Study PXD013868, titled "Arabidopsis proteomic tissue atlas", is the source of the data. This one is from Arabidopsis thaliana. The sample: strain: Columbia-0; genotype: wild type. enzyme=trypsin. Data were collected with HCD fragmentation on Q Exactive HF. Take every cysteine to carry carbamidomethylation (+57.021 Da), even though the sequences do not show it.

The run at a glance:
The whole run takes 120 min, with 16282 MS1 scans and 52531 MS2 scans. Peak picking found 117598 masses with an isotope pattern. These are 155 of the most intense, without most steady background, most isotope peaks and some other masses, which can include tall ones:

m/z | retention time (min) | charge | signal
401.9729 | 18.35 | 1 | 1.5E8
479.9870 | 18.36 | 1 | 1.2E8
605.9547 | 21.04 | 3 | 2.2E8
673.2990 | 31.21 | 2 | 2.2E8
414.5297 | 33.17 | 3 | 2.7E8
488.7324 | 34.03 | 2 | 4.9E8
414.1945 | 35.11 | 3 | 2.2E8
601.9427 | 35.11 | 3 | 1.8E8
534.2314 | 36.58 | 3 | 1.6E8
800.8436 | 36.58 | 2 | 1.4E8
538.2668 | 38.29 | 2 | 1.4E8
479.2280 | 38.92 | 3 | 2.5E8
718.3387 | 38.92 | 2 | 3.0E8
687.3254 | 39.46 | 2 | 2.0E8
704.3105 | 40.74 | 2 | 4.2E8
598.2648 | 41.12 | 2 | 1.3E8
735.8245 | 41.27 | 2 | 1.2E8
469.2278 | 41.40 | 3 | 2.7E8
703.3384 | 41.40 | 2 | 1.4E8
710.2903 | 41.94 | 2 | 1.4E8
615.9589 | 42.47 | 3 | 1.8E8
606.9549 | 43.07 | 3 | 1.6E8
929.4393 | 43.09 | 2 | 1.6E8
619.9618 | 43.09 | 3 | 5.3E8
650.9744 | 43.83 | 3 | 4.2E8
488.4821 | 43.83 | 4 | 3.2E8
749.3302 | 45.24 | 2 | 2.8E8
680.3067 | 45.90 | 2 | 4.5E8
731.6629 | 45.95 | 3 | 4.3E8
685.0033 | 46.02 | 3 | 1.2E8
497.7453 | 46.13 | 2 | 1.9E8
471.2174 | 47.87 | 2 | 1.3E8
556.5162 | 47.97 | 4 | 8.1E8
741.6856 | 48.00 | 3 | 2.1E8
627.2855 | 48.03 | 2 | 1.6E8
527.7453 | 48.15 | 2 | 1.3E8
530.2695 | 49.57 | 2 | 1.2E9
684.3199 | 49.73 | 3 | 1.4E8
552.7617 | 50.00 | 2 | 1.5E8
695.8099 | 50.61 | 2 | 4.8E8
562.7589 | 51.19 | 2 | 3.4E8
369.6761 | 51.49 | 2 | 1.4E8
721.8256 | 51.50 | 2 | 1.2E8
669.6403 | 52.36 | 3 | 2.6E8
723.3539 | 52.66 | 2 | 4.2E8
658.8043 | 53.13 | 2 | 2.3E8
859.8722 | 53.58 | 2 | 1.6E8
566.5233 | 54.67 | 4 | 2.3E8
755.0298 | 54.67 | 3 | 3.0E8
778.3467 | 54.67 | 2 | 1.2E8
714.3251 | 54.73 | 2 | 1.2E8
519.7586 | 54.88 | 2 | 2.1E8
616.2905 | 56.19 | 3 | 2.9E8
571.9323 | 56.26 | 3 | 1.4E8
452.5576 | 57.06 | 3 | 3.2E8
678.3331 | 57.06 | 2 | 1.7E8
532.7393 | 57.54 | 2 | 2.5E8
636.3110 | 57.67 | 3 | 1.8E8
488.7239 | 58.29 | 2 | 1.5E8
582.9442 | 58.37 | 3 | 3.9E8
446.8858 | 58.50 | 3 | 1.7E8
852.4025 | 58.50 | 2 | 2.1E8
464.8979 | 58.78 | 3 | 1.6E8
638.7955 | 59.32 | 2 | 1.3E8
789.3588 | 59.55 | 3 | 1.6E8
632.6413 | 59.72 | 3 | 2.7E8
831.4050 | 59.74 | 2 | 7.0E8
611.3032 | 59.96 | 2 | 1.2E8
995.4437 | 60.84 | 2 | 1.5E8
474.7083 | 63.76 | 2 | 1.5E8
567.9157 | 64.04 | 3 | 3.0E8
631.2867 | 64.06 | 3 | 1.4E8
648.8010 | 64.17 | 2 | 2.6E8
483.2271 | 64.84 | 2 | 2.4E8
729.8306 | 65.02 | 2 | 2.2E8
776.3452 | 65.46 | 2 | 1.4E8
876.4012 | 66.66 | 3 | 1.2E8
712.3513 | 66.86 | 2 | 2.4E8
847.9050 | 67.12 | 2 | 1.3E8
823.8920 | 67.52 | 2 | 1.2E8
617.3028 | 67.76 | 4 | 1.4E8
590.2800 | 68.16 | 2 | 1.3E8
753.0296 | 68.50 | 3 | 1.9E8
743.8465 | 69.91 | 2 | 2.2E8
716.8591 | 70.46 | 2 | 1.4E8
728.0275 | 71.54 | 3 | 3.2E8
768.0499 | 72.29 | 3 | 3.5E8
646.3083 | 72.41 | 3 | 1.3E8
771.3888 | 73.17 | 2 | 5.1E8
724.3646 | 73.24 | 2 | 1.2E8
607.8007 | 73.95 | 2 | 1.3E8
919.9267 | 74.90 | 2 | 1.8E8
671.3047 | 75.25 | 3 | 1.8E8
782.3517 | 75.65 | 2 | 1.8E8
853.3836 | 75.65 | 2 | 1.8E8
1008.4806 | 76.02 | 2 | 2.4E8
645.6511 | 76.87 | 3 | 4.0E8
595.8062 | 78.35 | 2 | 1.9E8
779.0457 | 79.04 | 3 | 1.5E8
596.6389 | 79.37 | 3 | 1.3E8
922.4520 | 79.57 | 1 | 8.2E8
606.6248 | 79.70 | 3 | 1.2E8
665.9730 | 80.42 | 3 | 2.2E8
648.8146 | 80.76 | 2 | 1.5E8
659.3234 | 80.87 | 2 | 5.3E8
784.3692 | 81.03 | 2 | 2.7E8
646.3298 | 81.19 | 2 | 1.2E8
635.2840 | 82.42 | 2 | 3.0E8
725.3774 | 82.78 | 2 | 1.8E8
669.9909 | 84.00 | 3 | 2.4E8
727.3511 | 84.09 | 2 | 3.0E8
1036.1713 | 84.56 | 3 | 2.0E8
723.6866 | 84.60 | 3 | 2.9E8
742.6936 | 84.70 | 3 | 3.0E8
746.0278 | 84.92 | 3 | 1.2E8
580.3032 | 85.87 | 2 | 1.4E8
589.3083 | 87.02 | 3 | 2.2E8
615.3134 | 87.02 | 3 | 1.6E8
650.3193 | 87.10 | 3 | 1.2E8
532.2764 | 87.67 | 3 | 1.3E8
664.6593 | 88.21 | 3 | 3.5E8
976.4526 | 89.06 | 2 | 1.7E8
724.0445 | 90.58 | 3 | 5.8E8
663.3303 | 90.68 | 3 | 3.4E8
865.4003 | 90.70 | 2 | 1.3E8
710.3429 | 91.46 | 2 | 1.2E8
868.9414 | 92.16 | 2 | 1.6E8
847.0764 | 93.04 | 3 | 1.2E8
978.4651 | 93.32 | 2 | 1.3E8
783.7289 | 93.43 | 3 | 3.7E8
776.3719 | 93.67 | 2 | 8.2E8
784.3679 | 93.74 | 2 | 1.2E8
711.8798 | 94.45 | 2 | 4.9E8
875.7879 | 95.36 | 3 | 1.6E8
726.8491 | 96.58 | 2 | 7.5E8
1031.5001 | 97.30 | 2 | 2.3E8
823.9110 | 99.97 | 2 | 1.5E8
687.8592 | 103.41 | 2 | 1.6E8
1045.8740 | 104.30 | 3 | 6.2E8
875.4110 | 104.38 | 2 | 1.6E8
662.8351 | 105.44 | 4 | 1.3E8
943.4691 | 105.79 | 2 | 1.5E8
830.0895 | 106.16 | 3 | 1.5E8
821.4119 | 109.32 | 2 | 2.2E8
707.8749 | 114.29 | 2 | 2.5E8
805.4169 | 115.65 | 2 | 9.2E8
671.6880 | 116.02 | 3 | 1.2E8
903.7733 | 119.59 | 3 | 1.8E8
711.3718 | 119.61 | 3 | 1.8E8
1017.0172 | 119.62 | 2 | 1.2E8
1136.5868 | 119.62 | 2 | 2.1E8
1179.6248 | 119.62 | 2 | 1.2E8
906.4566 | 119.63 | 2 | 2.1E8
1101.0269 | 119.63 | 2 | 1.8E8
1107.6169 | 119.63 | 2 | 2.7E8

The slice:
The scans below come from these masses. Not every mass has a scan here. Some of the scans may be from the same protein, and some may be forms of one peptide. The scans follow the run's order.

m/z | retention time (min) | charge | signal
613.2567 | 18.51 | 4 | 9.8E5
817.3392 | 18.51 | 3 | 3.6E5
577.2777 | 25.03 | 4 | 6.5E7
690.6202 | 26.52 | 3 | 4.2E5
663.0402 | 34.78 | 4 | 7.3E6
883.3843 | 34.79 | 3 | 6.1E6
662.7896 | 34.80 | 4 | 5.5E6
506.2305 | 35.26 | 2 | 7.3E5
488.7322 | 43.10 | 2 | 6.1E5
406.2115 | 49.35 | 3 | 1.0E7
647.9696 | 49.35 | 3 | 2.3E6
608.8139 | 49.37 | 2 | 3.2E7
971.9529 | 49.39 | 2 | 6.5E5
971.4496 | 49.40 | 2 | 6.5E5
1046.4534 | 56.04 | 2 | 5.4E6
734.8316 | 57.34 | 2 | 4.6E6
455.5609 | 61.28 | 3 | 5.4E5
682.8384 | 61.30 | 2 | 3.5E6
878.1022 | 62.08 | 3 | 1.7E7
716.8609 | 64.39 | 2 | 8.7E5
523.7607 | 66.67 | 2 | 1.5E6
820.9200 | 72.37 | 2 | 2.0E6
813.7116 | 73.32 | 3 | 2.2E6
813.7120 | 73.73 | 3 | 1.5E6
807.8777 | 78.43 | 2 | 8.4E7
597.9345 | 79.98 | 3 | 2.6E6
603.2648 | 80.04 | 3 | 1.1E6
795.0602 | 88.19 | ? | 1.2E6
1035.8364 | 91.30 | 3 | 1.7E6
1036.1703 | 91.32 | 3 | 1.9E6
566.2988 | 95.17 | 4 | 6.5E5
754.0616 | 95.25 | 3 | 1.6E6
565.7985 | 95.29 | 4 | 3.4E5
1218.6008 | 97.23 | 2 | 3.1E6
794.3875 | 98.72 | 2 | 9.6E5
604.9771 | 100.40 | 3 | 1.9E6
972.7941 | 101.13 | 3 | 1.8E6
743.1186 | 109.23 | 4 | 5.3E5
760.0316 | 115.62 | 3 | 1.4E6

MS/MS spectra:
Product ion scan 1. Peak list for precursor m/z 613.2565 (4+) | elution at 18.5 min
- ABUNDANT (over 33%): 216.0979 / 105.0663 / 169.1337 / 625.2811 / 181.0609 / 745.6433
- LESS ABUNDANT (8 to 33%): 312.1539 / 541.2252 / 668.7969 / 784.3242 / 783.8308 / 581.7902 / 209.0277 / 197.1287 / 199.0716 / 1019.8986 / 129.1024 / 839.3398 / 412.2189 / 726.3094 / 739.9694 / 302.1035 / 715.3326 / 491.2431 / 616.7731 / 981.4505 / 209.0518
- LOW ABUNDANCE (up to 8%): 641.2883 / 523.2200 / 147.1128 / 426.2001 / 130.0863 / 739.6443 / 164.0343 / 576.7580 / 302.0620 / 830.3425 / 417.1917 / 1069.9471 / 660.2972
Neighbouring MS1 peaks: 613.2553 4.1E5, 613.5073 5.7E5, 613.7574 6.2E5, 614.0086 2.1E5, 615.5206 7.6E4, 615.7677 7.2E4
Labelled peaks:
y1 +K: 147.1128
y4 +TNE: 491.2431
y6 +SH: 715.3326
y10^2: 576.7580
y11^2 +P: 625.2811
y11^3: 417.1917
y12^2 +S: 668.7969
y13^2 +D: 726.3094
y14^2 +D: 783.8308
y18^2: 1019.8986
y20^3 +PV: 745.6433
b2 +SQ: 216.0979
b4 +PV: 412.2189
b6 +DN: 641.2883
y1-18: 129.1024
y1-17: 130.0863
y11-17^2: 616.7731
y15-17^2: 839.3398
b2-17: 199.0716
internal-PV-28: 169.1337
internal-PV: 197.1287
internal-PVD: 312.1539
internal-PVDN: 426.2001
internal-PVDND: 541.2252
Peptide matches:
1) SQPVDNDQDDSPGNHESHTNEK, firm, 99%

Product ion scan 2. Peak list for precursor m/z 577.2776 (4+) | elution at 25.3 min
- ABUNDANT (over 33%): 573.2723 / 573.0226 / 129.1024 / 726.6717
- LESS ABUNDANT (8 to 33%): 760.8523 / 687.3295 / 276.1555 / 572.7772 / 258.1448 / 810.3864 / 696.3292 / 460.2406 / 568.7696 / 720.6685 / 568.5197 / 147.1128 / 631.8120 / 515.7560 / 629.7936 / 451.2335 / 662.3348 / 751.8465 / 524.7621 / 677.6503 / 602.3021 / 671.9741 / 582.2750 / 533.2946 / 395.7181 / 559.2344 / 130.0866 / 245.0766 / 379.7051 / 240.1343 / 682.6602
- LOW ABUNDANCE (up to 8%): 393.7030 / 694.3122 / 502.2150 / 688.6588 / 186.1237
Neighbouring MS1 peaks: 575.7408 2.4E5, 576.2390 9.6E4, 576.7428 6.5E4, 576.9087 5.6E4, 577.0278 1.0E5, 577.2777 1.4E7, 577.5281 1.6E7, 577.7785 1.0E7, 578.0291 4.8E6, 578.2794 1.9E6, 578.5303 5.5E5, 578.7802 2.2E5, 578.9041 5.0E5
Labelled peaks:
y1 +K: 147.1128
y2 +E: 276.1555
y11^2: 694.3122
b8^2: 460.2406
y1-18: 129.1024
y1-17: 130.0866
y2-18: 258.1448
b8-18^2: 451.2335
parent-18^4: 572.7772
parent-17^4: 573.0226
parent-17^4+i: 573.2723
Peptide matches:
1) LYKTAPNMNSCLM(+15.99)DLYVEK, speculative, 25%
2) KKDEDMLDWLQEM(+15.99)FGFQK isolated at M+2, speculative, 20%
3) KKDEDM(+15.99)LDWLQEMFGFQK isolated at M+2, speculative, 10%
4) something unlisted, tentative, 45%

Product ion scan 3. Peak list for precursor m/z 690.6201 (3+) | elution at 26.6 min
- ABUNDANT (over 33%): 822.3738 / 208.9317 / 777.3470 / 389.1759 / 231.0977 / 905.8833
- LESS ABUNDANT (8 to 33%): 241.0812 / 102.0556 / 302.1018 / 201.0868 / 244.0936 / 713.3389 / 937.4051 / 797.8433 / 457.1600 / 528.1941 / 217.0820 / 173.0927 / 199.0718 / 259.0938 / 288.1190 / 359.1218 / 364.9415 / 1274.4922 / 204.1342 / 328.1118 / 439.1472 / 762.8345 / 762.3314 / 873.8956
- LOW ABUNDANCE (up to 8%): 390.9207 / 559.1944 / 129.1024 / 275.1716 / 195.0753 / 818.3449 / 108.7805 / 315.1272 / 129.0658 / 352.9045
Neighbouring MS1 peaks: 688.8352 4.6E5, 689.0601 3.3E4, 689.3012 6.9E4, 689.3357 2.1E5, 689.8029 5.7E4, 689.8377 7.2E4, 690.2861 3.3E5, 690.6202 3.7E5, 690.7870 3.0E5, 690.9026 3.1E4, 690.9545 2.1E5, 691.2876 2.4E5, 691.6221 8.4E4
Labelled peaks:
y2 +GK: 204.1342
y3 +A: 275.1716
y7: 777.3470
y7^2: 389.1759
y13^2: 762.3314
y14^2 +A: 797.8433
y16^2 +SE: 905.8833
b2 +EE: 259.0938
y1-18: 129.1024
b2-18: 241.0812
b3-18: 328.1118
b4-18: 457.1600
b5-18: 528.1941
b11-18: 1274.4922
a1: 102.0556
a2: 231.0977
internal-AG: 129.0658
internal-EA-28: 173.0927
internal-ES-18: 199.0718
internal-EA: 201.0868
internal-ES: 217.0820
internal-SEA: 288.1190
y13^2+i: 762.8345
Peptide matches:
1) EESEAVRDCSEPM(+15.99)EEAGK isolated at M+1, good, 90%

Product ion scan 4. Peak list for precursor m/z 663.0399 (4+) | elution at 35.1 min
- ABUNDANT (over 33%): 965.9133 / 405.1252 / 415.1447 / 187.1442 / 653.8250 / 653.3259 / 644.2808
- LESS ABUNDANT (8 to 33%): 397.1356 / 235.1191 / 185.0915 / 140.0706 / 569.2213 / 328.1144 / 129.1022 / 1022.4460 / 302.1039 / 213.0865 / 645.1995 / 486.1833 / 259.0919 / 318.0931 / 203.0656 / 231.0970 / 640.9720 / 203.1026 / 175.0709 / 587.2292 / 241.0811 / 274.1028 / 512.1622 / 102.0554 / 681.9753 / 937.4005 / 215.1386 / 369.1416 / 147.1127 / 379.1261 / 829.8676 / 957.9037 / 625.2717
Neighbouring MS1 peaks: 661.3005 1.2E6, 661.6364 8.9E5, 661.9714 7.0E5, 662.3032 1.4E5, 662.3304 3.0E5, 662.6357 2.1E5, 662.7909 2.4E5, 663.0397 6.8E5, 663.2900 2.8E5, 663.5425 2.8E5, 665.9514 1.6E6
Labelled peaks:
y1 +K: 147.1127
y15^2: 937.4005
y15^3: 625.2717
y16^2 +G: 965.9133
y16^3: 644.2808
y17^2 +L: 1022.4460
y17^3: 681.9753
b2 +ET: 231.0970
y1-18: 129.1022
b2-18: 213.0865
b4-18: 415.1447
b5-18: 486.1833
b6-18: 587.2292
a1: 102.0554
a2: 203.1026
internal-SDA: 274.1028
Peptide matches:
1) ETSDATLGSEENQQDKDHQCLDK isolated at M+1, tentative, 60%
2) something unlisted, tentative, 40%

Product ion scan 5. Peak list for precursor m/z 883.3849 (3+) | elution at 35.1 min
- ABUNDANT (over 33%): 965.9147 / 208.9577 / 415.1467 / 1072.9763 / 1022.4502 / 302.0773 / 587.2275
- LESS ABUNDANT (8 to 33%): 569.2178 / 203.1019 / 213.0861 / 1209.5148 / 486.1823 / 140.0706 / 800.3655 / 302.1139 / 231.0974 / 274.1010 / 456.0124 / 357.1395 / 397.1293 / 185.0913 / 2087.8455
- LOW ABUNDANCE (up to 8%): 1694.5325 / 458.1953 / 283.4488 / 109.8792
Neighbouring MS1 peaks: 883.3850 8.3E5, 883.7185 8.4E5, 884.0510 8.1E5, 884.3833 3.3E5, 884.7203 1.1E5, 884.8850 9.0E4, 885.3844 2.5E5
Labelled peaks:
y6: 800.3655
y7^2 +D: 458.1953
y16^2: 965.9147
y17^2 +L: 1022.4502
y18^2 +T: 1072.9763
y21^2 +SDA: 1209.5148
b2 +ET: 231.0974
b2-18: 213.0861
b4-18: 415.1467
b5-18: 486.1823
b6-18: 587.2275
a2: 203.1019
internal-SDA: 274.1010
Peptide matches:
1) ETSDATLGSEENQQDKDHQCLDK, good, 90%

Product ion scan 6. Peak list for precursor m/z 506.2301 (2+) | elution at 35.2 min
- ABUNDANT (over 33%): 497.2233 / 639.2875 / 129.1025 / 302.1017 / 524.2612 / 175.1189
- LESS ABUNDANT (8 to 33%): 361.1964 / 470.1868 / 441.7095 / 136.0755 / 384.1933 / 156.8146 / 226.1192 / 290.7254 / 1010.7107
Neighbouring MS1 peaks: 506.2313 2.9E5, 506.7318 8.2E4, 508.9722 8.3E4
Labelled peaks:
y1 +R: 175.1189
y2 +W: 361.1964
y3 +Y: 524.2612
y4 +D: 639.2875
y5^2 +K: 384.1933
y6^2 +D: 441.7095
b4-18: 470.1868
parent-18^2: 497.2233
immonium Y: 136.0755
Peptide matches:
1) EDKDYWR, firm, 99%

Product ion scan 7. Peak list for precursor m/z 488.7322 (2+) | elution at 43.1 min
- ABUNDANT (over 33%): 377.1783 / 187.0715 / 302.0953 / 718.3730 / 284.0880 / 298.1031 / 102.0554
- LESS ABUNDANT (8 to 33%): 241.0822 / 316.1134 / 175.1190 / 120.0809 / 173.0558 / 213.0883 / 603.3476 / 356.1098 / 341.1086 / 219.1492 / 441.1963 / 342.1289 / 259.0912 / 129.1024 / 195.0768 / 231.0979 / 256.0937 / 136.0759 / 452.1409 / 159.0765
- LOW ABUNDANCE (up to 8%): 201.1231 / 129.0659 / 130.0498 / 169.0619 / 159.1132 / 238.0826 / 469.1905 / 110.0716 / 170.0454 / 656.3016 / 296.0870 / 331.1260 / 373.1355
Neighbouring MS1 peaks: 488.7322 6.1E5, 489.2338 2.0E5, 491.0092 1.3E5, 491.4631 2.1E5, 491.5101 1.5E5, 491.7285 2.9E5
Labelled peaks:
y1 +R: 175.1190
y3 +SD: 377.1783
y5 +LI: 603.3476
y6 +D: 718.3730
b2 +EE: 259.0912
b2-18: 241.0822
b3-18: 356.1098
b4-18: 469.1905
a1: 102.0554
a2: 231.0979
Peptide matches:
1) EEDLISDR, firm, 98%

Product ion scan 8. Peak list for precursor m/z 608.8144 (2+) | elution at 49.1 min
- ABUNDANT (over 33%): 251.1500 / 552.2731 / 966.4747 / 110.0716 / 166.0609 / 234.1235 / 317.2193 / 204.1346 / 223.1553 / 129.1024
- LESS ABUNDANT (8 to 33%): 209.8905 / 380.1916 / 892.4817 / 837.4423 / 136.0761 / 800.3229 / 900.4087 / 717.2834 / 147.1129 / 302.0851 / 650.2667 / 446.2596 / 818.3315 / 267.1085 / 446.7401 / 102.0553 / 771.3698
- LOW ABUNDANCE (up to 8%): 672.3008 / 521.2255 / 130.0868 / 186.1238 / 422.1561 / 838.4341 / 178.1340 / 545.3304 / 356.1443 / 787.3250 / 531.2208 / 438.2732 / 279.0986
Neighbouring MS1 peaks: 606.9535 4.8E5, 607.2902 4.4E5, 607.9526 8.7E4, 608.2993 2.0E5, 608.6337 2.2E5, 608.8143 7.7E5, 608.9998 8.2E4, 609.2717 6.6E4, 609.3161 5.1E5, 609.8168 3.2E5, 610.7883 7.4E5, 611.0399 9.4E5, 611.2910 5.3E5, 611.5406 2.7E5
Labelled peaks:
y1 +K: 147.1129
y2 +G: 204.1346
y3 +I: 317.2193
y4 +E: 446.2596
y5 +V: 545.3304
y7 +YE: 837.4423
y8 +E: 966.4747
y9^2 +H: 552.2731
b2 +IH: 251.1500
b3 +E: 380.1916
b5 +YE: 672.3008
b6 +V: 771.3698
b7 +E: 900.4087
y1-18: 129.1024
y1-17: 130.0868
y2-18: 186.1238
a2: 223.1553
internal-HE: 267.1085
internal-EYE: 422.1561
internal-EYEV: 521.2255
immonium E: 102.0553
immonium H: 110.0716
immonium Y: 136.0761
Peptide matches:
1) IHEYEVEIGK, firm, 99%
Looks chimeric with: HYETGETLPEEVYKK/3 at m/z 608.30, with y3 438.2732, b4 531.2208, b6 717.2834, b7 818.3315, y7 892.4817

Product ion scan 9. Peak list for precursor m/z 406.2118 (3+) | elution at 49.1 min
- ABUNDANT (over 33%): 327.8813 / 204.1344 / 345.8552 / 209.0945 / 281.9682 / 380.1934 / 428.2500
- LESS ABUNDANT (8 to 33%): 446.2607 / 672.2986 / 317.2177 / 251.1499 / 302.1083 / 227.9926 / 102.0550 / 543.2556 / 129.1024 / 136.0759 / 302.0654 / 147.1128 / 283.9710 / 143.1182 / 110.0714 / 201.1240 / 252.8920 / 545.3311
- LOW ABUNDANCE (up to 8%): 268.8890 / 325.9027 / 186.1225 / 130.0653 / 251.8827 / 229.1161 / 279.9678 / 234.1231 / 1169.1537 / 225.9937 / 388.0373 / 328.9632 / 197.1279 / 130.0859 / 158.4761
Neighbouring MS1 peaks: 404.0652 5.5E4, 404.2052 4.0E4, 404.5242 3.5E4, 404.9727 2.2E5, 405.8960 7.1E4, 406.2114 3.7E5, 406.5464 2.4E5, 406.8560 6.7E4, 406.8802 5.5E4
The same neutral mass as scan 8, in a different charge state and at about the same time. The peaks in common include scan 8's b2, b3, b5, y1, y2, y3, y4 and y5.
Labelled peaks:
y1 +K: 147.1128
y2 +G: 204.1344
y3 +I: 317.2177
y4 +E: 446.2607
y5 +V: 545.3311
b2 +IH: 251.1499
b3 +E: 380.1934
b4 +Y: 543.2556
b5 +E: 672.2986
y1-18: 129.1024
y1-17: 130.0859
y2-18: 186.1225
y4-18: 428.2500
internal-EV-28: 201.1240
internal-EV: 229.1161
immonium E: 102.0550
immonium H: 110.0714
immonium Y: 136.0759
Peptide matches:
1) IHEYEVEIGK, firm, 99%

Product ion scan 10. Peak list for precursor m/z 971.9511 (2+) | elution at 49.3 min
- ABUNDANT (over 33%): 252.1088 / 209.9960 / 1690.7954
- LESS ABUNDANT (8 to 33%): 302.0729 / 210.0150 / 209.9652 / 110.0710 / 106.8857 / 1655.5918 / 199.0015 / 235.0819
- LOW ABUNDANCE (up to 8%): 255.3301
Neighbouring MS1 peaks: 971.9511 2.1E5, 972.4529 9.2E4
Labelled peaks:
y15: 1690.7954
b2 +HN: 252.1088
b2-17: 235.0819
immonium H: 110.0710
Peptide matches:
1) HNPEGQESEAPSIVYER isolated at M+1, tentative, 60%
2) something unlisted, tentative, 40%

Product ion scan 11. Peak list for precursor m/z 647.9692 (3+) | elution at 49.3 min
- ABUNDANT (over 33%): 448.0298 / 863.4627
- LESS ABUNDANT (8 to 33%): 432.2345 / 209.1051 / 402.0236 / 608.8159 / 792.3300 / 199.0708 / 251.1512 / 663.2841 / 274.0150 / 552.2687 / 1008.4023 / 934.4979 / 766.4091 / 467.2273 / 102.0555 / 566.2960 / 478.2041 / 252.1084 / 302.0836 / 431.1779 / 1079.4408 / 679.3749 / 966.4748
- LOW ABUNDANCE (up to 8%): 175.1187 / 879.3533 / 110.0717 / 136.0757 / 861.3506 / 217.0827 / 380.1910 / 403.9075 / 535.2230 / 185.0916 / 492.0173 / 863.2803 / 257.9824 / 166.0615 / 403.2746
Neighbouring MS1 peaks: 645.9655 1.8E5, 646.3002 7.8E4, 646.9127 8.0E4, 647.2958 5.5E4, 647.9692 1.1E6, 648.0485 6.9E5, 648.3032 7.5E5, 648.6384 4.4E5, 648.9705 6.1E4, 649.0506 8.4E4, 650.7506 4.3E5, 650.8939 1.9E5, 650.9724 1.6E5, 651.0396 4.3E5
Labelled peaks:
y1 +R: 175.1187
y3 +YE: 467.2273
y4 +V: 566.2960
y5 +I: 679.3749
y6 +S: 766.4091
y7 +P: 863.4627
y7^2: 432.2345
y8 +A: 934.4979
b2 +HN: 252.1084
b4 +PE: 478.2041
b5 +G: 535.2230
b6 +Q: 663.2841
b7 +E: 792.3300
b8 +S: 879.3533
b9 +E: 1008.4023
b10 +A: 1079.4408
b8-18: 861.3506
b8-18^2: 431.1779
internal-PS: 185.0916
internal-ES-18: 199.0708
internal-ES: 217.0827
immonium E: 102.0555
immonium H: 110.0717
immonium Y: 136.0757
Peptide matches:
1) HNPEGQESEAPSIVYER, firm, 99%

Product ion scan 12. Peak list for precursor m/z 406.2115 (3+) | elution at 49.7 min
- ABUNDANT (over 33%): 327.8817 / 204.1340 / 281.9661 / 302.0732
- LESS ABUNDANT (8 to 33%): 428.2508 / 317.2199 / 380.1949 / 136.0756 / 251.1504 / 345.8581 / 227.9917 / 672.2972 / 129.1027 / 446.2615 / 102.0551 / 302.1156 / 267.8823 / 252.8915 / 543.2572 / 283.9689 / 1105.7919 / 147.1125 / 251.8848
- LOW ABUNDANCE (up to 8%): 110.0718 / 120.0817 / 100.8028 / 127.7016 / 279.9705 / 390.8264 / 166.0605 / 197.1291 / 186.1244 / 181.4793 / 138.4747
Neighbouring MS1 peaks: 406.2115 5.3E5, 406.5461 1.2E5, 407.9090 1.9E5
The same precursor as scan 9. Shared peaks include that scan's b2, b3, b4, b5, y1, y2, y3 and y4.
Labelled peaks:
y1 +K: 147.1125
y2 +G: 204.1340
y3 +I: 317.2199
y4 +E: 446.2615
b2 +IH: 251.1504
b3 +E: 380.1949
b4 +Y: 543.2572
b5 +E: 672.2972
y1-18: 129.1027
y2-18: 186.1244
y4-18: 428.2508
immonium E: 102.0551
immonium H: 110.0718
immonium Y: 136.0756
Peptide matches:
1) IHEYEVEIGK, firm, 99%

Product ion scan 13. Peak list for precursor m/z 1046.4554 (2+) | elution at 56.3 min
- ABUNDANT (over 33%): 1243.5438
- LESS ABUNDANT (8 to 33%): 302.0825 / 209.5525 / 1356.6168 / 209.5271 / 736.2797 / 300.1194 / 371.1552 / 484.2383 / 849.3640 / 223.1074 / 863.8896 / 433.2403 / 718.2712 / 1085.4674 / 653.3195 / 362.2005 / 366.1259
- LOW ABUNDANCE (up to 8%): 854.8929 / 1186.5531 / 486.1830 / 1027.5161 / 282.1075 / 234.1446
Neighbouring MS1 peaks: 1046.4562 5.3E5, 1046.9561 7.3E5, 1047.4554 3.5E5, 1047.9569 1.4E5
Labelled peaks:
y2 +SK: 234.1446
y4 +GA: 362.2005
y5 +A: 433.2403
y7 +GY: 653.3195
y11: 1085.4674
y13 +GT: 1243.5438
y14 +I: 1356.6168
y18^2: 863.8896
b3 +SYD: 366.1259
b7: 736.2797
b8 +I: 849.3640
y18-18^2: 854.8929
b7-18: 718.2712
a2: 223.1074
internal-DPS-18: 282.1075
internal-DPS: 300.1194
internal-PSDA: 371.1552
internal-PSDAI: 484.2383
Peptide matches:
1) SYDPSDAIGTSSEEGYAGASK, good, 90%

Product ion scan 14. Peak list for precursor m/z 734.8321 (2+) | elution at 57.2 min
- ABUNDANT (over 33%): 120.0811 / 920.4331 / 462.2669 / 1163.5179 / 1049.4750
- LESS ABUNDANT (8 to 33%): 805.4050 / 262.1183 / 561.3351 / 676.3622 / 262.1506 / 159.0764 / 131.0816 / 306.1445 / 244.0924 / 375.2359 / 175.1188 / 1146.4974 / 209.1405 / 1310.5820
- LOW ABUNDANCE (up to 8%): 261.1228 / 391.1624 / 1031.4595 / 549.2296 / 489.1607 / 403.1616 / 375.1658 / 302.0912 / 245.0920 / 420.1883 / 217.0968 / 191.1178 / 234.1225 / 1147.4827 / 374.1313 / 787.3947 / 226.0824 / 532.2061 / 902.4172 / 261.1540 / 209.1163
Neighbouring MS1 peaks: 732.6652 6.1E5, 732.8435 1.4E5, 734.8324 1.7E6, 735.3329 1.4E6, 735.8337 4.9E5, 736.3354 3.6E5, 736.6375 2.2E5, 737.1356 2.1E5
Labelled peaks:
y1 +R: 175.1188
y2 +S: 262.1506
y3 +L: 375.2359
y4 +S: 462.2669
y5 +V: 561.3351
y6 +D: 676.3622
y7 +E: 805.4050
y8 +D: 920.4331
y9 +E: 1049.4750
y10 +N: 1163.5179
y11 +F: 1310.5820
b2 +SA: 159.0764
b3 +F: 306.1445
b4 +N: 420.1883
b5 +E: 549.2296
y7-18: 787.3947
y8-18: 902.4172
y9-18: 1031.4595
y10-17: 1146.4974
b4-17: 403.1616
b5-17: 532.2061
a2: 131.0816
internal-NE-18: 226.0824
internal-FN-28: 234.1225
internal-NE: 244.0924
internal-FN: 262.1183
internal-FNE: 391.1624
immonium F: 120.0811
Peptide matches:
1) SAFNEDEDVSLSR, firm, 99%

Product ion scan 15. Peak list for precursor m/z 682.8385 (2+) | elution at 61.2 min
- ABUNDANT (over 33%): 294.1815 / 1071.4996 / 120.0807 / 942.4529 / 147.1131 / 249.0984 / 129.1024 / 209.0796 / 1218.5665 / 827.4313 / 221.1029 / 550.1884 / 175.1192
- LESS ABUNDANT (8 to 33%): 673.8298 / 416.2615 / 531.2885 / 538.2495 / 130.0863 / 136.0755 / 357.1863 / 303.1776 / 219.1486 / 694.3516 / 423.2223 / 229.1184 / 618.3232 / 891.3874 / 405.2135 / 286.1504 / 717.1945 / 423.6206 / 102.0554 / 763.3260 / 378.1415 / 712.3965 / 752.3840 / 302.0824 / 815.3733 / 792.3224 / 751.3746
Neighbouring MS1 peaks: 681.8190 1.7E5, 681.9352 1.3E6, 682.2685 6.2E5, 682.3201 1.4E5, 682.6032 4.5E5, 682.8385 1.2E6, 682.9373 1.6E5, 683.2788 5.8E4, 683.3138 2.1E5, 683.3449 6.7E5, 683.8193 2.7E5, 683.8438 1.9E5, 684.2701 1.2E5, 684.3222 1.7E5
Labelled peaks:
y1 +K: 147.1131
y2 +F: 294.1815
y3 +E: 423.2223
y4 +D: 538.2495
y10^2: 618.3232
b2 +ER: 286.1504
b6: 712.3965
b7 +D: 827.4313
b8 +D: 942.4529
b9 +E: 1071.4996
b10 +F: 1218.5665
y1-18: 129.1024
y1-17: 130.0863
y3-18: 405.2135
a1: 102.0554
parent-18^2: 673.8298
internal-ID: 229.1184
immonium F: 120.0807
Peptide matches:
1) ERLEAIDDEFK, firm, 99%

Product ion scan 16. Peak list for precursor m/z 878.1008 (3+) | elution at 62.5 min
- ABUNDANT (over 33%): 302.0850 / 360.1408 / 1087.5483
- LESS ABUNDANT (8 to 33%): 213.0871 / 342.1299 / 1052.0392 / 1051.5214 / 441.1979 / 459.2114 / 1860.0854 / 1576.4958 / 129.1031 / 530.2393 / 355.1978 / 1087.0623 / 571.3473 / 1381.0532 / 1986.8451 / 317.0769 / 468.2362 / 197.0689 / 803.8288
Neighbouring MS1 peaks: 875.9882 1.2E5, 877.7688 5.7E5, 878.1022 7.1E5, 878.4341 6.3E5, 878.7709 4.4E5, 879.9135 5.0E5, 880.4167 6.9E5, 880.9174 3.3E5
Labelled peaks: none made
Peptide matches: no peptide assigned

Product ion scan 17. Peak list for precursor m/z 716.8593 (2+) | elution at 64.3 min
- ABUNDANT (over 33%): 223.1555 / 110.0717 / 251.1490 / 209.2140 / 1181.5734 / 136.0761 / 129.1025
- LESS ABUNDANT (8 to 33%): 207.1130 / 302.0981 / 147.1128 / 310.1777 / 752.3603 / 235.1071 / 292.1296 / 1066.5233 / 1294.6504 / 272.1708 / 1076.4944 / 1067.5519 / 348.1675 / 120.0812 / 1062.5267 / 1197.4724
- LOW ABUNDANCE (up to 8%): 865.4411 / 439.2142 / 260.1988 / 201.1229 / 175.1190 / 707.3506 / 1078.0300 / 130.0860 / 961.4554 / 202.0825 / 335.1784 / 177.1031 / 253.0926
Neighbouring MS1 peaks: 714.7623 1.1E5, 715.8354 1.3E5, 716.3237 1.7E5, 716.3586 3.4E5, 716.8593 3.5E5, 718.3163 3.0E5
Labelled peaks:
y1 +K: 147.1128
y2 +Y: 310.1777
y3 +E: 439.2142
y9: 1066.5233
y10 +D: 1181.5734
y11 +I: 1294.6504
b2 +HI: 251.1490
b7: 752.3603
b8 +I: 865.4411
y1-18: 129.1025
y1-17: 130.0860
b3-18: 348.1675
a2: 223.1555
parent-18^2: 707.3506
immonium H: 110.0717
immonium Y: 136.0761
Peptide matches:
1) HIDTGDLIQEYK isolated at M+1, firm, 99%

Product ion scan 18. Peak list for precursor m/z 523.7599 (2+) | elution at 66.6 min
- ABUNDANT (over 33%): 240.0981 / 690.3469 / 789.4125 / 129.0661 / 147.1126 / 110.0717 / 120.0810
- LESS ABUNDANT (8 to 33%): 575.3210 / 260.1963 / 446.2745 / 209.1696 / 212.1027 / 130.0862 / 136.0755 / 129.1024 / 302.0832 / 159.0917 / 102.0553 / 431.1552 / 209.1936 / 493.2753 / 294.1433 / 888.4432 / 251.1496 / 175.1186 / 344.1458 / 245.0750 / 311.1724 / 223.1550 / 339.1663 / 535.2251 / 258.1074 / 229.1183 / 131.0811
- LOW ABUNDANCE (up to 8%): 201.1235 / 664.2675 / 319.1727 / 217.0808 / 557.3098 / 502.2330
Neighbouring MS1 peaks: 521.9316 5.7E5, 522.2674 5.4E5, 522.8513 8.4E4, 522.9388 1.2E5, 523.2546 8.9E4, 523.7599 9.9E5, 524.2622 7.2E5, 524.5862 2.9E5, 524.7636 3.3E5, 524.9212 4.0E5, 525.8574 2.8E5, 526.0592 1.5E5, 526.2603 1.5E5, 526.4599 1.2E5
Labelled peaks:
y1 +K: 147.1126
y2 +L: 260.1963
y3 +W: 446.2745
y4 +E: 575.3210
y5 +D: 690.3469
y6 +V: 789.4125
b2 +EQ: 258.1074
y1-18: 129.1024
y1-17: 130.0862
y4-18: 557.3098
b2-18: 240.0981
b3-18: 339.1663
a1: 102.0553
internal-DE-28: 217.0808
internal-DE: 245.0750
internal-VDE: 344.1458
internal-DEW: 431.1552
immonium W: 159.0917
Peptide matches:
1) EQVDEWLK, firm, 98%

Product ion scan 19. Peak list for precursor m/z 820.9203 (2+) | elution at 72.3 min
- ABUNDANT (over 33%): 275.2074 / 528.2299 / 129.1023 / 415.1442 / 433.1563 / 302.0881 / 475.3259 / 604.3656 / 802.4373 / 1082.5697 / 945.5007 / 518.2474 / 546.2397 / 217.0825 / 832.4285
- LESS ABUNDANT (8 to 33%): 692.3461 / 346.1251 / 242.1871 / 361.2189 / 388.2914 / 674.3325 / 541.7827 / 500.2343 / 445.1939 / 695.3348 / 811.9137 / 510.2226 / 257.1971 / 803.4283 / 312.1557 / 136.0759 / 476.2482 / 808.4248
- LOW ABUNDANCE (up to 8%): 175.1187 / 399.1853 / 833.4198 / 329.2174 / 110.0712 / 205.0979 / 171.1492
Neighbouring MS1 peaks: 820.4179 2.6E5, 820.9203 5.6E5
Labelled peaks:
y1 +R: 175.1187
y3 +SV: 361.2189
y4 +D: 476.2482
y7 +NEI: 832.4285
y8 +L: 945.5007
y9 +H: 1082.5697
y9^2: 541.7827
b4: 445.1939
b6 +LH: 695.3348
b7 +L: 808.4248
parent-17^2: 811.9137
immonium H: 110.0712
Peptide matches:
1) LSDELHLNEIDSVR isolated at M+1, firm, 99%

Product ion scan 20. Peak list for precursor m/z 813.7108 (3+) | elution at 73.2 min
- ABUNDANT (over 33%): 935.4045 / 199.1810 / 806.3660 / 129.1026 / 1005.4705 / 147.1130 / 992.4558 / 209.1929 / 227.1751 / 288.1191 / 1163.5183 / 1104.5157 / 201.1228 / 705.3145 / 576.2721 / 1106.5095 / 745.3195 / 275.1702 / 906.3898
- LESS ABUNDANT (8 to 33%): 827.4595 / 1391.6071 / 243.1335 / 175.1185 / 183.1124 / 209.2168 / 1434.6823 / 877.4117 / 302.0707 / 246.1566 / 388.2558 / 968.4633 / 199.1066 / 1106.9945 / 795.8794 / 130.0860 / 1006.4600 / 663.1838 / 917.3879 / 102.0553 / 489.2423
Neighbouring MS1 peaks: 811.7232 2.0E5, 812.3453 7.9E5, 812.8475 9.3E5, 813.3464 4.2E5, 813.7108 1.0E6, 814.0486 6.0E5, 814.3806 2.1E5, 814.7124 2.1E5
Labelled peaks:
y1 +R: 175.1185
y2 +A: 246.1566
y4 +NE: 489.2423
y5 +S: 576.2721
y6 +E: 705.3145
y7 +T: 806.3660
y8 +E: 935.4045
y10 +DI: 1163.5183
y13 +VTA: 1434.6823
b8: 906.3898
b9 +V: 1005.4705
b10 +V: 1104.5157
y8-18: 917.3879
internal-TAD: 288.1191
immonium E: 102.0553
Peptide matches:
1) KVTDM(+15.99)AEDVVTADIETESNEAR, firm, 99%

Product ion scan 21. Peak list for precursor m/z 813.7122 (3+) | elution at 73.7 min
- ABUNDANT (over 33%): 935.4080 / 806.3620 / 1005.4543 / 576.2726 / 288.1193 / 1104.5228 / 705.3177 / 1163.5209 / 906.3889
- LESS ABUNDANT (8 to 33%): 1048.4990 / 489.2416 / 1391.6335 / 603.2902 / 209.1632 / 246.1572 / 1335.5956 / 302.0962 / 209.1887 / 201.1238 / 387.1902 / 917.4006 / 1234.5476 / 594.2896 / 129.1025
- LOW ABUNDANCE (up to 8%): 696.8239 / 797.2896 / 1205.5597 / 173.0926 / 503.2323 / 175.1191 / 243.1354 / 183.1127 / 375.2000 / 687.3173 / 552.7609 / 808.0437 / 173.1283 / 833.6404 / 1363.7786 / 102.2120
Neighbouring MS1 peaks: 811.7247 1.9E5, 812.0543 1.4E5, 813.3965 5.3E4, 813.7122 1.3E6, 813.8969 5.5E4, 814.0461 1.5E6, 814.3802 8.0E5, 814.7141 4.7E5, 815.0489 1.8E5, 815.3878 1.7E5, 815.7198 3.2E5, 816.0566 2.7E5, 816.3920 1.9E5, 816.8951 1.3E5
The same precursor as scan 20. The peaks in common include scan 20's y1, y2, y4, y5, y6, y7, y8 and y10.
Labelled peaks:
y1 +R: 175.1191
y2 +A: 246.1572
y3 +E: 375.2000
y4 +N: 489.2416
y5 +S: 576.2726
y6 +E: 705.3177
y7 +T: 806.3620
y8 +E: 935.4080
y9 +I: 1048.4990
y10 +D: 1163.5209
y11 +A: 1234.5476
y12 +T: 1335.5956
b8: 906.3889
b9 +V: 1005.4543
b9^2: 503.2323
b10 +V: 1104.5228
b10^2: 552.7609
b11 +T: 1205.5597
b11^2: 603.2902
b13 +AD: 1391.6335
y8-18: 917.4006
b11-18^2: 594.2896
parent-17^3: 808.0437
internal-TA: 173.0926
internal-VT-28: 173.1283
internal-VT-18: 183.1127
internal-VT: 201.1238
internal-IE: 243.1354
internal-TAD: 288.1193
internal-VTAD: 387.1902
Peptide matches:
1) KVTDM(+15.99)AEDVVTADIETESNEAR, firm, 99%

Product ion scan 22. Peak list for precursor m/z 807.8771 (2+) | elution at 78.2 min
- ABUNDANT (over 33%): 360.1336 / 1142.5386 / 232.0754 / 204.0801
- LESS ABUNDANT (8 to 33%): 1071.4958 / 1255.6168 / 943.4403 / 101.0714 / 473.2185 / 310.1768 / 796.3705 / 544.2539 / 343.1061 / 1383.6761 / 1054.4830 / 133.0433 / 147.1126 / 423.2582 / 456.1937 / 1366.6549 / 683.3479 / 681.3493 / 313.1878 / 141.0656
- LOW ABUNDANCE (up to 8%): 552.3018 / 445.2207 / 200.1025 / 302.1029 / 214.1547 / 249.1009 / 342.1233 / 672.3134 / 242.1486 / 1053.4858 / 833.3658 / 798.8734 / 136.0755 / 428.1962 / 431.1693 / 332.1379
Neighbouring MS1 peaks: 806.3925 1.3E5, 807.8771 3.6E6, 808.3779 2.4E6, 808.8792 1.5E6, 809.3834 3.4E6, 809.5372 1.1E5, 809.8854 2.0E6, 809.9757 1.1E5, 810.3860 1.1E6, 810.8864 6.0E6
Labelled peaks:
y1 +K: 147.1126
y2 +Y: 310.1768
y3 +L: 423.2582
y4 +E: 552.3018
y5 +E: 681.3493
y6 +D: 796.3705
y7 +F: 943.4403
y8 +Q: 1071.4958
y9 +A: 1142.5386
y10 +L: 1255.6168
y11 +Q: 1383.6761
b2 +CA: 232.0754
b3 +Q: 360.1336
b4 +L: 473.2185
b5 +A: 544.2539
b6 +Q: 672.3134
y8-18: 1053.4858
y11-17: 1366.6549
b3-18: 342.1233
b3-17: 343.1061
b4-17: 456.1937
a1: 133.0433
a2: 204.0801
a3: 332.1379
a4: 445.2207
parent-18^2: 798.8734
internal-AQ: 200.1025
internal-QL-28: 214.1547
internal-QL: 242.1486
internal-AQL: 313.1878
immonium Q: 101.0714
immonium Y: 136.0755
Peptide matches:
1) CAQLAQFDEELYK, firm, 99%

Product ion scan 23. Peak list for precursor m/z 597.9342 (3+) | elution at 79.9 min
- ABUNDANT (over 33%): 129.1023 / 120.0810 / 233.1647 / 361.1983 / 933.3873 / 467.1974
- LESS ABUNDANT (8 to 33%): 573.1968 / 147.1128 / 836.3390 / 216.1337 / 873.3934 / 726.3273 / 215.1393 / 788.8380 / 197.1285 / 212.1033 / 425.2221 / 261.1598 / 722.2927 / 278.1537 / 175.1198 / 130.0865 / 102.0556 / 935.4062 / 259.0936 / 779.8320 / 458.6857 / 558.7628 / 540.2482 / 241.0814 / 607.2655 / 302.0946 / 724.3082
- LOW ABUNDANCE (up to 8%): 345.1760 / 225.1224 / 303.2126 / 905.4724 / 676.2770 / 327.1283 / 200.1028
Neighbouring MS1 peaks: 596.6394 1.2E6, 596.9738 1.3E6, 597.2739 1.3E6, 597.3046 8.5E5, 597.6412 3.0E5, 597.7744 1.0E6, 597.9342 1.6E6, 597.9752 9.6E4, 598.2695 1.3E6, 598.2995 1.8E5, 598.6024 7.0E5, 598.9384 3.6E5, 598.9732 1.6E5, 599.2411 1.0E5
Labelled peaks:
y1 +K: 147.1128
y2 +M: 278.1537
y3 +F: 425.2221
y4 +D: 540.2482
y5 +W: 726.3273
y6 +F: 873.3934
y8^2 +DK: 558.7628
y11^2 +ESD: 724.3082
y12^2 +E: 788.8380
b2 +SK: 216.1337
b3 +E: 345.1760
b6 +ESD: 676.2770
y1-18: 129.1023
y1-17: 130.0865
y9-18^2: 607.2655
y12-18^2: 779.8320
immonium E: 102.0556
immonium F: 120.0810
Peptide matches:
1) SKEESDDKFWDFMK, firm, 99%

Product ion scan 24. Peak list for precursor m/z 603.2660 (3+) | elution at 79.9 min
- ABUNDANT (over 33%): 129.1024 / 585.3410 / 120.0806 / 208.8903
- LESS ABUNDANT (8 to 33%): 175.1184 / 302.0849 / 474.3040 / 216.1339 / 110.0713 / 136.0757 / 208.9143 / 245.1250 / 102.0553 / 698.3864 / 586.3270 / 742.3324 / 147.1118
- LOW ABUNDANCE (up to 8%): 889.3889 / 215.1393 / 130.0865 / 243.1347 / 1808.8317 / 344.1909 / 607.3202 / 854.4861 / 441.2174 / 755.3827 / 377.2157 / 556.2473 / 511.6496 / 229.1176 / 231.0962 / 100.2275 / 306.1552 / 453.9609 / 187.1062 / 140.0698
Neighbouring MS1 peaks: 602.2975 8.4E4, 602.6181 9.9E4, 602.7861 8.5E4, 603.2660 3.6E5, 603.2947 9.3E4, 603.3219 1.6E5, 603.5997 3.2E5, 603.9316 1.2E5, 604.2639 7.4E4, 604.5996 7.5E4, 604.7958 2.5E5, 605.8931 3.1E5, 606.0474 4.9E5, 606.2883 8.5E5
Relative to scan 23, this peptide measures about 16.00 Da heavier. Shared peaks include scan 23's b2 and y1. Shifted by that mass: that scan's y3 to 441.2174, y4 to 556.2473, y5 to 742.3324, y6 to 889.3889.
Labelled peaks:
y1 +K: 147.1118
y3 +FM(+15.99): 441.2174
y4 +D: 556.2473
y5 +W: 742.3324
y6 +F: 889.3889
b2 +SK: 216.1339
y1-18: 129.1024
y1-17: 130.0865
y3-64: 377.2157
immonium E: 102.0553
immonium F: 120.0806
Peptide matches:
1) SKEESDDKFWDFM(+15.99)K, good, 90%

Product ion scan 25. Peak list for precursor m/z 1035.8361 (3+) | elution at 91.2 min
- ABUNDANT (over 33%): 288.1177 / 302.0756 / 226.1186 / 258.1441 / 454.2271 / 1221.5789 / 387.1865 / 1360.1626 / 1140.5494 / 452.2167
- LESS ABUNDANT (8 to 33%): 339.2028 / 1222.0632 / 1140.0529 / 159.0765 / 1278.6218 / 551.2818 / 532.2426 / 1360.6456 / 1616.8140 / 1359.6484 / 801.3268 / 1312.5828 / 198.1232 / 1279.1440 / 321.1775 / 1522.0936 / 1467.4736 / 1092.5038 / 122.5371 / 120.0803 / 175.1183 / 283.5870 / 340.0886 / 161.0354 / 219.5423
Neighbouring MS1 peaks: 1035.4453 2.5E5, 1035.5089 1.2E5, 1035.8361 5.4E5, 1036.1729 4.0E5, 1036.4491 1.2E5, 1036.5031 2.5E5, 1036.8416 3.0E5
Labelled peaks:
y3 +SSK: 321.1775
y4 +M: 452.2167
y5 +V: 551.2818
y21^2: 1140.0529
y22^2 +Y: 1221.5789
y24^2 +YL: 1359.6484
b2 +SA: 159.0765
b3 +E: 288.1177
b4 +V: 387.1865
b5-18: 532.2426
y21^2+i: 1140.5494
Peptide matches:
1) SAEVYLYGGQVSSWKNENGEELLVMSSK isolated at M+1, fair, 80%
2) SAEVYLYGGQVSSWKNEN(+0.98)GEELLVMSSK, speculative, 10%
3) something unlisted, speculative, 10%
A deamidated peptide is hard to tell from a heavier isotope of the unmodified one.

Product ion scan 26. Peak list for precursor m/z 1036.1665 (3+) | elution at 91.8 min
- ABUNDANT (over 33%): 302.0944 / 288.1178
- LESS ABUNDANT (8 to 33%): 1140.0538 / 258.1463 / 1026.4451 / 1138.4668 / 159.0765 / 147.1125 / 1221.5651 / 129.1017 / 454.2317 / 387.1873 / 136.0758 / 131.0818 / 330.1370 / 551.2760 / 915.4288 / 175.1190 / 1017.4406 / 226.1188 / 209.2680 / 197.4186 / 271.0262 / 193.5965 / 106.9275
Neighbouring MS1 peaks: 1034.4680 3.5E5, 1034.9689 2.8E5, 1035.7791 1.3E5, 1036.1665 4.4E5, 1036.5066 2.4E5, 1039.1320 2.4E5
Labelled peaks:
y1 +K: 147.1125
y5: 551.2760
y21^2: 1140.0538
y22^2 +Y: 1221.5651
b2 +SA: 159.0765
b3 +E: 288.1178
b4 +V: 387.1873
y1-18: 129.1017
a2: 131.0818
immonium Y: 136.0758
Peptide matches:
1) SAEVYLYGGQVSSWKNENGEELLVMSSK isolated at M+2, good, 85%
2) something unlisted, speculative, 15%

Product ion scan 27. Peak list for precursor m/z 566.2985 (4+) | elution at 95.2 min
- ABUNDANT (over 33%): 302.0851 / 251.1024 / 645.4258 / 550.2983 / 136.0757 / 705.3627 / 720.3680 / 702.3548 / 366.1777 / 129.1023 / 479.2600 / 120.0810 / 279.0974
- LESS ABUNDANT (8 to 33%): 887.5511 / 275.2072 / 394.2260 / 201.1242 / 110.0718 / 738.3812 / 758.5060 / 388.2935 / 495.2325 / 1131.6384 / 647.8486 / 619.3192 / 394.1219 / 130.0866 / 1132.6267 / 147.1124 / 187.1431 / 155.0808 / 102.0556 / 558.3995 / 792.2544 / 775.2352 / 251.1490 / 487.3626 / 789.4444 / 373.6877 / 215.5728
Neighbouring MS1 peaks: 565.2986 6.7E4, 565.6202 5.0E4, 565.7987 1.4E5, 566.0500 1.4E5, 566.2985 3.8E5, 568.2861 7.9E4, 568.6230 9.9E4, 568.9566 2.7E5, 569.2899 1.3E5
Labelled peaks:
y1 +K: 147.1124
y2 +K: 275.2072
y3 +L: 388.2935
y4 +V: 487.3626
y5 +A: 558.3995
y6 +S: 645.4258
y7 +I: 758.5060
y8 +E: 887.5511
y10 +DE: 1131.6384
y11^2 +Y: 647.8486
y12^2 +D: 705.3627
b3 +DLH: 366.1777
b4 +L: 479.2600
b5 +A: 550.2983
b7 +ST: 738.3812
y1-18: 129.1023
y1-17: 130.0866
b6-18: 619.3192
b7-18: 720.3680
a2: 201.1242
internal-DY-28: 251.1024
internal-LH: 251.1490
internal-DY: 279.0974
internal-DYD: 394.1219
immonium E: 102.0556
immonium H: 110.0718
immonium Y: 136.0757
Peptide matches:
1) DLHLASTIDYDEEISAVLKK isolated at M+2, firm, 99%

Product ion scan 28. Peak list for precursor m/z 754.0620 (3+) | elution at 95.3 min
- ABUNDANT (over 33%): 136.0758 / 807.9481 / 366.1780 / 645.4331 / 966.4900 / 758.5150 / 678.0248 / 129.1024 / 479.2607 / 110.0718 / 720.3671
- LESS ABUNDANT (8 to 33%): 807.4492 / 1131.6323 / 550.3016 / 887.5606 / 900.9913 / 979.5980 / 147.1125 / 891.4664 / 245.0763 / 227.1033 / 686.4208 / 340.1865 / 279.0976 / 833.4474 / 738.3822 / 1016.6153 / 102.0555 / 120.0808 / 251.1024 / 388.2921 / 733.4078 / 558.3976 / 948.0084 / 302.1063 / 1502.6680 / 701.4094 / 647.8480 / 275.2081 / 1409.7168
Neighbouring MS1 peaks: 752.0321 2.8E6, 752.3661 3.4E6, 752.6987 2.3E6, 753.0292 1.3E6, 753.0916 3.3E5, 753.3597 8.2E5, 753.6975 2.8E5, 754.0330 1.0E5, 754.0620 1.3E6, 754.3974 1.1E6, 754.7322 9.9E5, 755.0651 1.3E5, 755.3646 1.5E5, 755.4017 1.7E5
Labelled peaks:
y1 +K: 147.1125
y2 +K: 275.2081
y3 +L: 388.2921
y5 +AV: 558.3976
y6 +S: 645.4331
y7 +I: 758.5150
y8 +E: 887.5606
y9 +E: 1016.6153
y10 +D: 1131.6323
y11^2 +Y: 647.8480
y12 +D: 1409.7168
y16^2: 891.4664
y17^2 +L: 948.0084
y18^3 +H: 678.0248
b3 +DLH: 366.1780
b4 +L: 479.2607
b5 +A: 550.3016
b7 +ST: 738.3822
b9 +ID: 966.4900
b13: 1502.6680
y1-18: 129.1024
b7-18: 720.3671
b8-18: 833.4474
internal-DE: 245.0763
internal-DY-28: 251.1024
internal-DY: 279.0976
immonium E: 102.0555
immonium H: 110.0718
immonium Y: 136.0758
Peptide matches:
1) DLHLASTIDYDEEISAVLKK, firm, 99%

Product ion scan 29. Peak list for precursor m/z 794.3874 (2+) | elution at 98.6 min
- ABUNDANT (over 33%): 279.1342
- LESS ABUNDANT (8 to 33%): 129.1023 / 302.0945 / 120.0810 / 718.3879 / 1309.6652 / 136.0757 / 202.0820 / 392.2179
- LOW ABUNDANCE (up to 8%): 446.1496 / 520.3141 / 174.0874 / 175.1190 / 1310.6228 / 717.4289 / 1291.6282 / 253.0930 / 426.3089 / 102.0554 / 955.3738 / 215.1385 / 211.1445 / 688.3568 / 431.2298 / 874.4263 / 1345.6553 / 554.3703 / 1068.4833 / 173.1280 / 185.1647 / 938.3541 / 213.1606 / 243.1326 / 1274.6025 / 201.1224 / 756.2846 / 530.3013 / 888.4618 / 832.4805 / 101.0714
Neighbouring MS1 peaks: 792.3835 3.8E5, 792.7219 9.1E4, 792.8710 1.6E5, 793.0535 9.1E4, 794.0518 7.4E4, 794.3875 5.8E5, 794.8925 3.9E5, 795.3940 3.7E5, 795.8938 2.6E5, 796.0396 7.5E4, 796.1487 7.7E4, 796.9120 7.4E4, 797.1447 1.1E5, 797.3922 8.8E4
Labelled peaks:
y2 +PY: 279.1342
y3 +L: 392.2179
y4 +K: 520.3141
y7 +QAL: 832.4805
b2 +NS: 202.0820
b4 +ED: 446.1496
b6 +FY: 756.2846
b8 +QA: 955.3738
b9 +L: 1068.4833
b11 +KL: 1309.6652
b8-17: 938.3541
b11-18: 1291.6282
a2: 174.0874
internal-LP: 211.1445
internal-ALKL: 426.3089
immonium Q: 101.0714
immonium E: 102.0554
immonium F: 120.0810
immonium Y: 136.0757
Peptide matches:
1) NSEDFYQALKLPY, firm, 99%

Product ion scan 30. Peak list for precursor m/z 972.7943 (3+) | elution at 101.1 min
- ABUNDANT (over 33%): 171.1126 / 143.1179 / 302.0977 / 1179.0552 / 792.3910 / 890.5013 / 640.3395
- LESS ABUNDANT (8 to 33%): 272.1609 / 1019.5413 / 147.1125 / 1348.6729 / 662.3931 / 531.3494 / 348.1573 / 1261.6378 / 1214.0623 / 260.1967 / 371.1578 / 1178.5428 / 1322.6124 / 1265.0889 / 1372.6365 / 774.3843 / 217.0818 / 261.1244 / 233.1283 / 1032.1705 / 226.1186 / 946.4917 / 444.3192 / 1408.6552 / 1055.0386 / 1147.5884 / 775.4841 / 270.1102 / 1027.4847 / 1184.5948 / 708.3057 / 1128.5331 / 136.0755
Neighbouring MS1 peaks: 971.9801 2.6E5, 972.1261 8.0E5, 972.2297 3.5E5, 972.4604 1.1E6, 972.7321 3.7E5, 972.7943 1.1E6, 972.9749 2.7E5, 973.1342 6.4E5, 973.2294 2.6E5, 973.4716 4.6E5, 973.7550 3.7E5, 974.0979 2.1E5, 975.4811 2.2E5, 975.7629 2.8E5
Labelled peaks:
y1 +K: 147.1125
y2 +L: 260.1967
y4 +AL: 444.3192
y5 +S: 531.3494
y6 +M: 662.3931
y7 +L: 775.4841
y8 +D: 890.5013
y9 +E: 1019.5413
y10 +Q: 1147.5884
y11 +N: 1261.6378
y12 +S: 1348.6729
y20^2: 1178.5428
y21^2 +A: 1214.0623
y24^2 +TDT: 1372.6365
b2 +VA: 171.1126
b3 +T: 272.1609
b11-18: 1128.5331
a2: 143.1179
internal-TD: 217.0818
immonium Y: 136.0755
Peptide matches:
1) VATDTATMAFHEQYSNQEDLMSALLK isolated at M+2, good, 95%

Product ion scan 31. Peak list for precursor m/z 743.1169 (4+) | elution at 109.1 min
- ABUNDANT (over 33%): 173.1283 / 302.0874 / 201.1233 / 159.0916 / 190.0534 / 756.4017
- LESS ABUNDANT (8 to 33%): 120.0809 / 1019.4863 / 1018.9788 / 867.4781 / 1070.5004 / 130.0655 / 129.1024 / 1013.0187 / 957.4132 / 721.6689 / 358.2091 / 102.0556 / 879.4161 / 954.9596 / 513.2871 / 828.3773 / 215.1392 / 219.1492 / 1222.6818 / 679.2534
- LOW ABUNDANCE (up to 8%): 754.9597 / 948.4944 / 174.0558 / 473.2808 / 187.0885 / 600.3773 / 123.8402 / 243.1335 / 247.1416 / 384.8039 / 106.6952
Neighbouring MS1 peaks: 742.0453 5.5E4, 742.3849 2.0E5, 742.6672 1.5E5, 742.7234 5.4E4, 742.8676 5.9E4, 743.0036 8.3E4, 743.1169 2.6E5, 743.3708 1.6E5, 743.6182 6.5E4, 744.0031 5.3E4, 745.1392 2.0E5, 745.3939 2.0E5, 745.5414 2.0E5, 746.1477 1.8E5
Labelled peaks:
y3 +PNK: 358.2091
y7: 828.3773
y8 +E: 957.4132
y9 +L: 1070.5004
y16^2: 879.4161
b8: 867.4781
y1-18: 129.1024
immonium E: 102.0556
immonium F: 120.0809
immonium W: 159.0916
Peptide matches:
1) TPSHALFLWASGSELTTVLESDHMPNK isolated at M+1, tentative, 60%
2) something unlisted, tentative, 40%

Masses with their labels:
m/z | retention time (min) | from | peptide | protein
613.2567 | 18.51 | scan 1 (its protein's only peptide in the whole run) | SQPVDNDQDDSPGNHESHTNEK | hypothetical protein (A0A7G2E8P3) (rests on one peptide)
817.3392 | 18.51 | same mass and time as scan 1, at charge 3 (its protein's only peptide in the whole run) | SQPVDNDQDDSPGNHESHTNEK | hypothetical protein (A0A7G2E8P3) (rests on one peptide)
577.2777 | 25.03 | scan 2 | LYKTAPNMNSCLM(+15.99)DLYVEK (only a guess) | -
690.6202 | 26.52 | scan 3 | EESEAVRDCSEPM(+15.99)EEAGK isolated at M+1 | Dentin sialophosphoprotein-like protein (Q9M1S4)
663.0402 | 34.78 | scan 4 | ETSDATLGSEENQQDKDHQCLDK isolated at M+1 (uncertain) | Dentin sialophosphoprotein-like protein (Q9M1S4), if the peptide is right
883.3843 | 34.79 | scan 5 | ETSDATLGSEENQQDKDHQCLDK | Dentin sialophosphoprotein-like protein (Q9M1S4)
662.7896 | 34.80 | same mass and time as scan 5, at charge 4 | ETSDATLGSEENQQDKDHQCLDK | Dentin sialophosphoprotein-like protein (Q9M1S4)
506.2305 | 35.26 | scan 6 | EDKDYWR | TIC56
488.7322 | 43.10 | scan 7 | EEDLISDR | CALS3 (or a close relative)
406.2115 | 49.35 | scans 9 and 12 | IHEYEVEIGK | NFS2
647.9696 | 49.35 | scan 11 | HNPEGQESEAPSIVYER | hypothetical protein (A0A7G2EWN5)
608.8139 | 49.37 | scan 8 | IHEYEVEIGK | NFS2
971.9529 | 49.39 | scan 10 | HNPEGQESEAPSIVYER isolated at M+1 (uncertain) | hypothetical protein (A0A7G2EWN5), if the peptide is right
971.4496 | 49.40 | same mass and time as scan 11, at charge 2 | HNPEGQESEAPSIVYER | hypothetical protein (A0A7G2EWN5)
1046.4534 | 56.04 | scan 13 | SYDPSDAIGTSSEEGYAGASK | CLASP
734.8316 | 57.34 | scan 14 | SAFNEDEDVSLSR | hypothetical protein (A0A7G2EWN5)
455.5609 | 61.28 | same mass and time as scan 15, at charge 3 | ERLEAIDDEFK | SDH2-1 (or a close relative)
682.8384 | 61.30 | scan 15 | ERLEAIDDEFK | SDH2-1 (or a close relative)
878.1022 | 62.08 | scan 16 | not assigned | -
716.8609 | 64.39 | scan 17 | HIDTGDLIQEYK isolated at M+1 | CALS3
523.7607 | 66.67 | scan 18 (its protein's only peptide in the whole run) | EQVDEWLK | At3g60930 (rests on one peptide)
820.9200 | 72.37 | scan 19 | LSDELHLNEIDSVR isolated at M+1 | NUP205
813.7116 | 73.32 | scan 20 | KVTDM(+15.99)AEDVVTADIETESNEAR | Dentin sialophosphoprotein-like protein (Q9M1S4)
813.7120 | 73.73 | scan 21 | KVTDM(+15.99)AEDVVTADIETESNEAR | Dentin sialophosphoprotein-like protein (Q9M1S4)
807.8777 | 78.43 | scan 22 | CAQLAQFDEELYK | At5g27470
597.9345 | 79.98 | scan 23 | SKEESDDKFWDFMK | TIC56
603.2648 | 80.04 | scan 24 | SKEESDDKFWDFM(+15.99)K | TIC56
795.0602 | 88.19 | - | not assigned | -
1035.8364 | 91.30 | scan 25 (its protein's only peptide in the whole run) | SAEVYLYGGQVSSWKNENGEELLVMSSK isolated at M+1 (uncertain) | glucose-6-phosphate 1-epimerase (Q9SVZ5) (rests on one peptide)
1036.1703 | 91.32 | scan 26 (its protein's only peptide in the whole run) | SAEVYLYGGQVSSWKNENGEELLVMSSK isolated at M+2 | glucose-6-phosphate 1-epimerase (Q9SVZ5) (rests on one peptide)
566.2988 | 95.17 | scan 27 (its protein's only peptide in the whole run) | DLHLASTIDYDEEISAVLKK isolated at M+2 | At4g22670 (rests on one peptide)
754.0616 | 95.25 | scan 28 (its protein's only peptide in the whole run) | DLHLASTIDYDEEISAVLKK | At4g22670 (rests on one peptide)
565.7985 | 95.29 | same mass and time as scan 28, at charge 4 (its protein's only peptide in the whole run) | DLHLASTIDYDEEISAVLKK | At4g22670 (rests on one peptide)
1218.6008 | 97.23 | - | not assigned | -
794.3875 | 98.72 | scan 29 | NSEDFYQALKLPY | At5g27470
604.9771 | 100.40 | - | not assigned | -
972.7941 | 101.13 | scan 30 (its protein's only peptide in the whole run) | VATDTATMAFHEQYSNQEDLMSALLK isolated at M+2 | ARR1 (rests on one peptide)
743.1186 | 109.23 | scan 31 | TPSHALFLWASGSELTTVLESDHMPNK isolated at M+1 (uncertain) | TIC56, if the peptide is right
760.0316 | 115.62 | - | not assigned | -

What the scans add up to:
- Scans 3, 5, 20 and 21: 3 peptides of Dentin sialophosphoprotein-like protein (T5N23_120, Q9M1S4). These scans cover residues 6-23, 372-393 and 410-432 of its 792 residues. Scan 4 may belong here too.
- Scans 6, 23 and 24: 2 peptides of Protein TIC 56, chloroplastic (TIC56, Q7Y1W1). These scans cover residues 155-161 and 181-194 of its 527 residues. Scan 31 may belong here too.
- Scans 7 and 17: 2 peptides of Callose synthase 3 (CALS3, Q9LXT9). These scans cover residues 831-838 and 932-943 of its 1955 residues. 1 of the peptides could also come from a close relative.
- Scans 11 and 14: 2 peptides of hypothetical protein (AT9943_LOCUS13397, A0A7G2EWN5). These scans cover residues 557-573 and 594-606 of its 804 residues. Scan 10 may belong here too.
- Scans 22 and 29: 2 peptides of Serine--tRNA ligase, cytoplasmic (At5g27470, Q39230). These scans cover residues 213-225 and 314-326 of its 451 residues.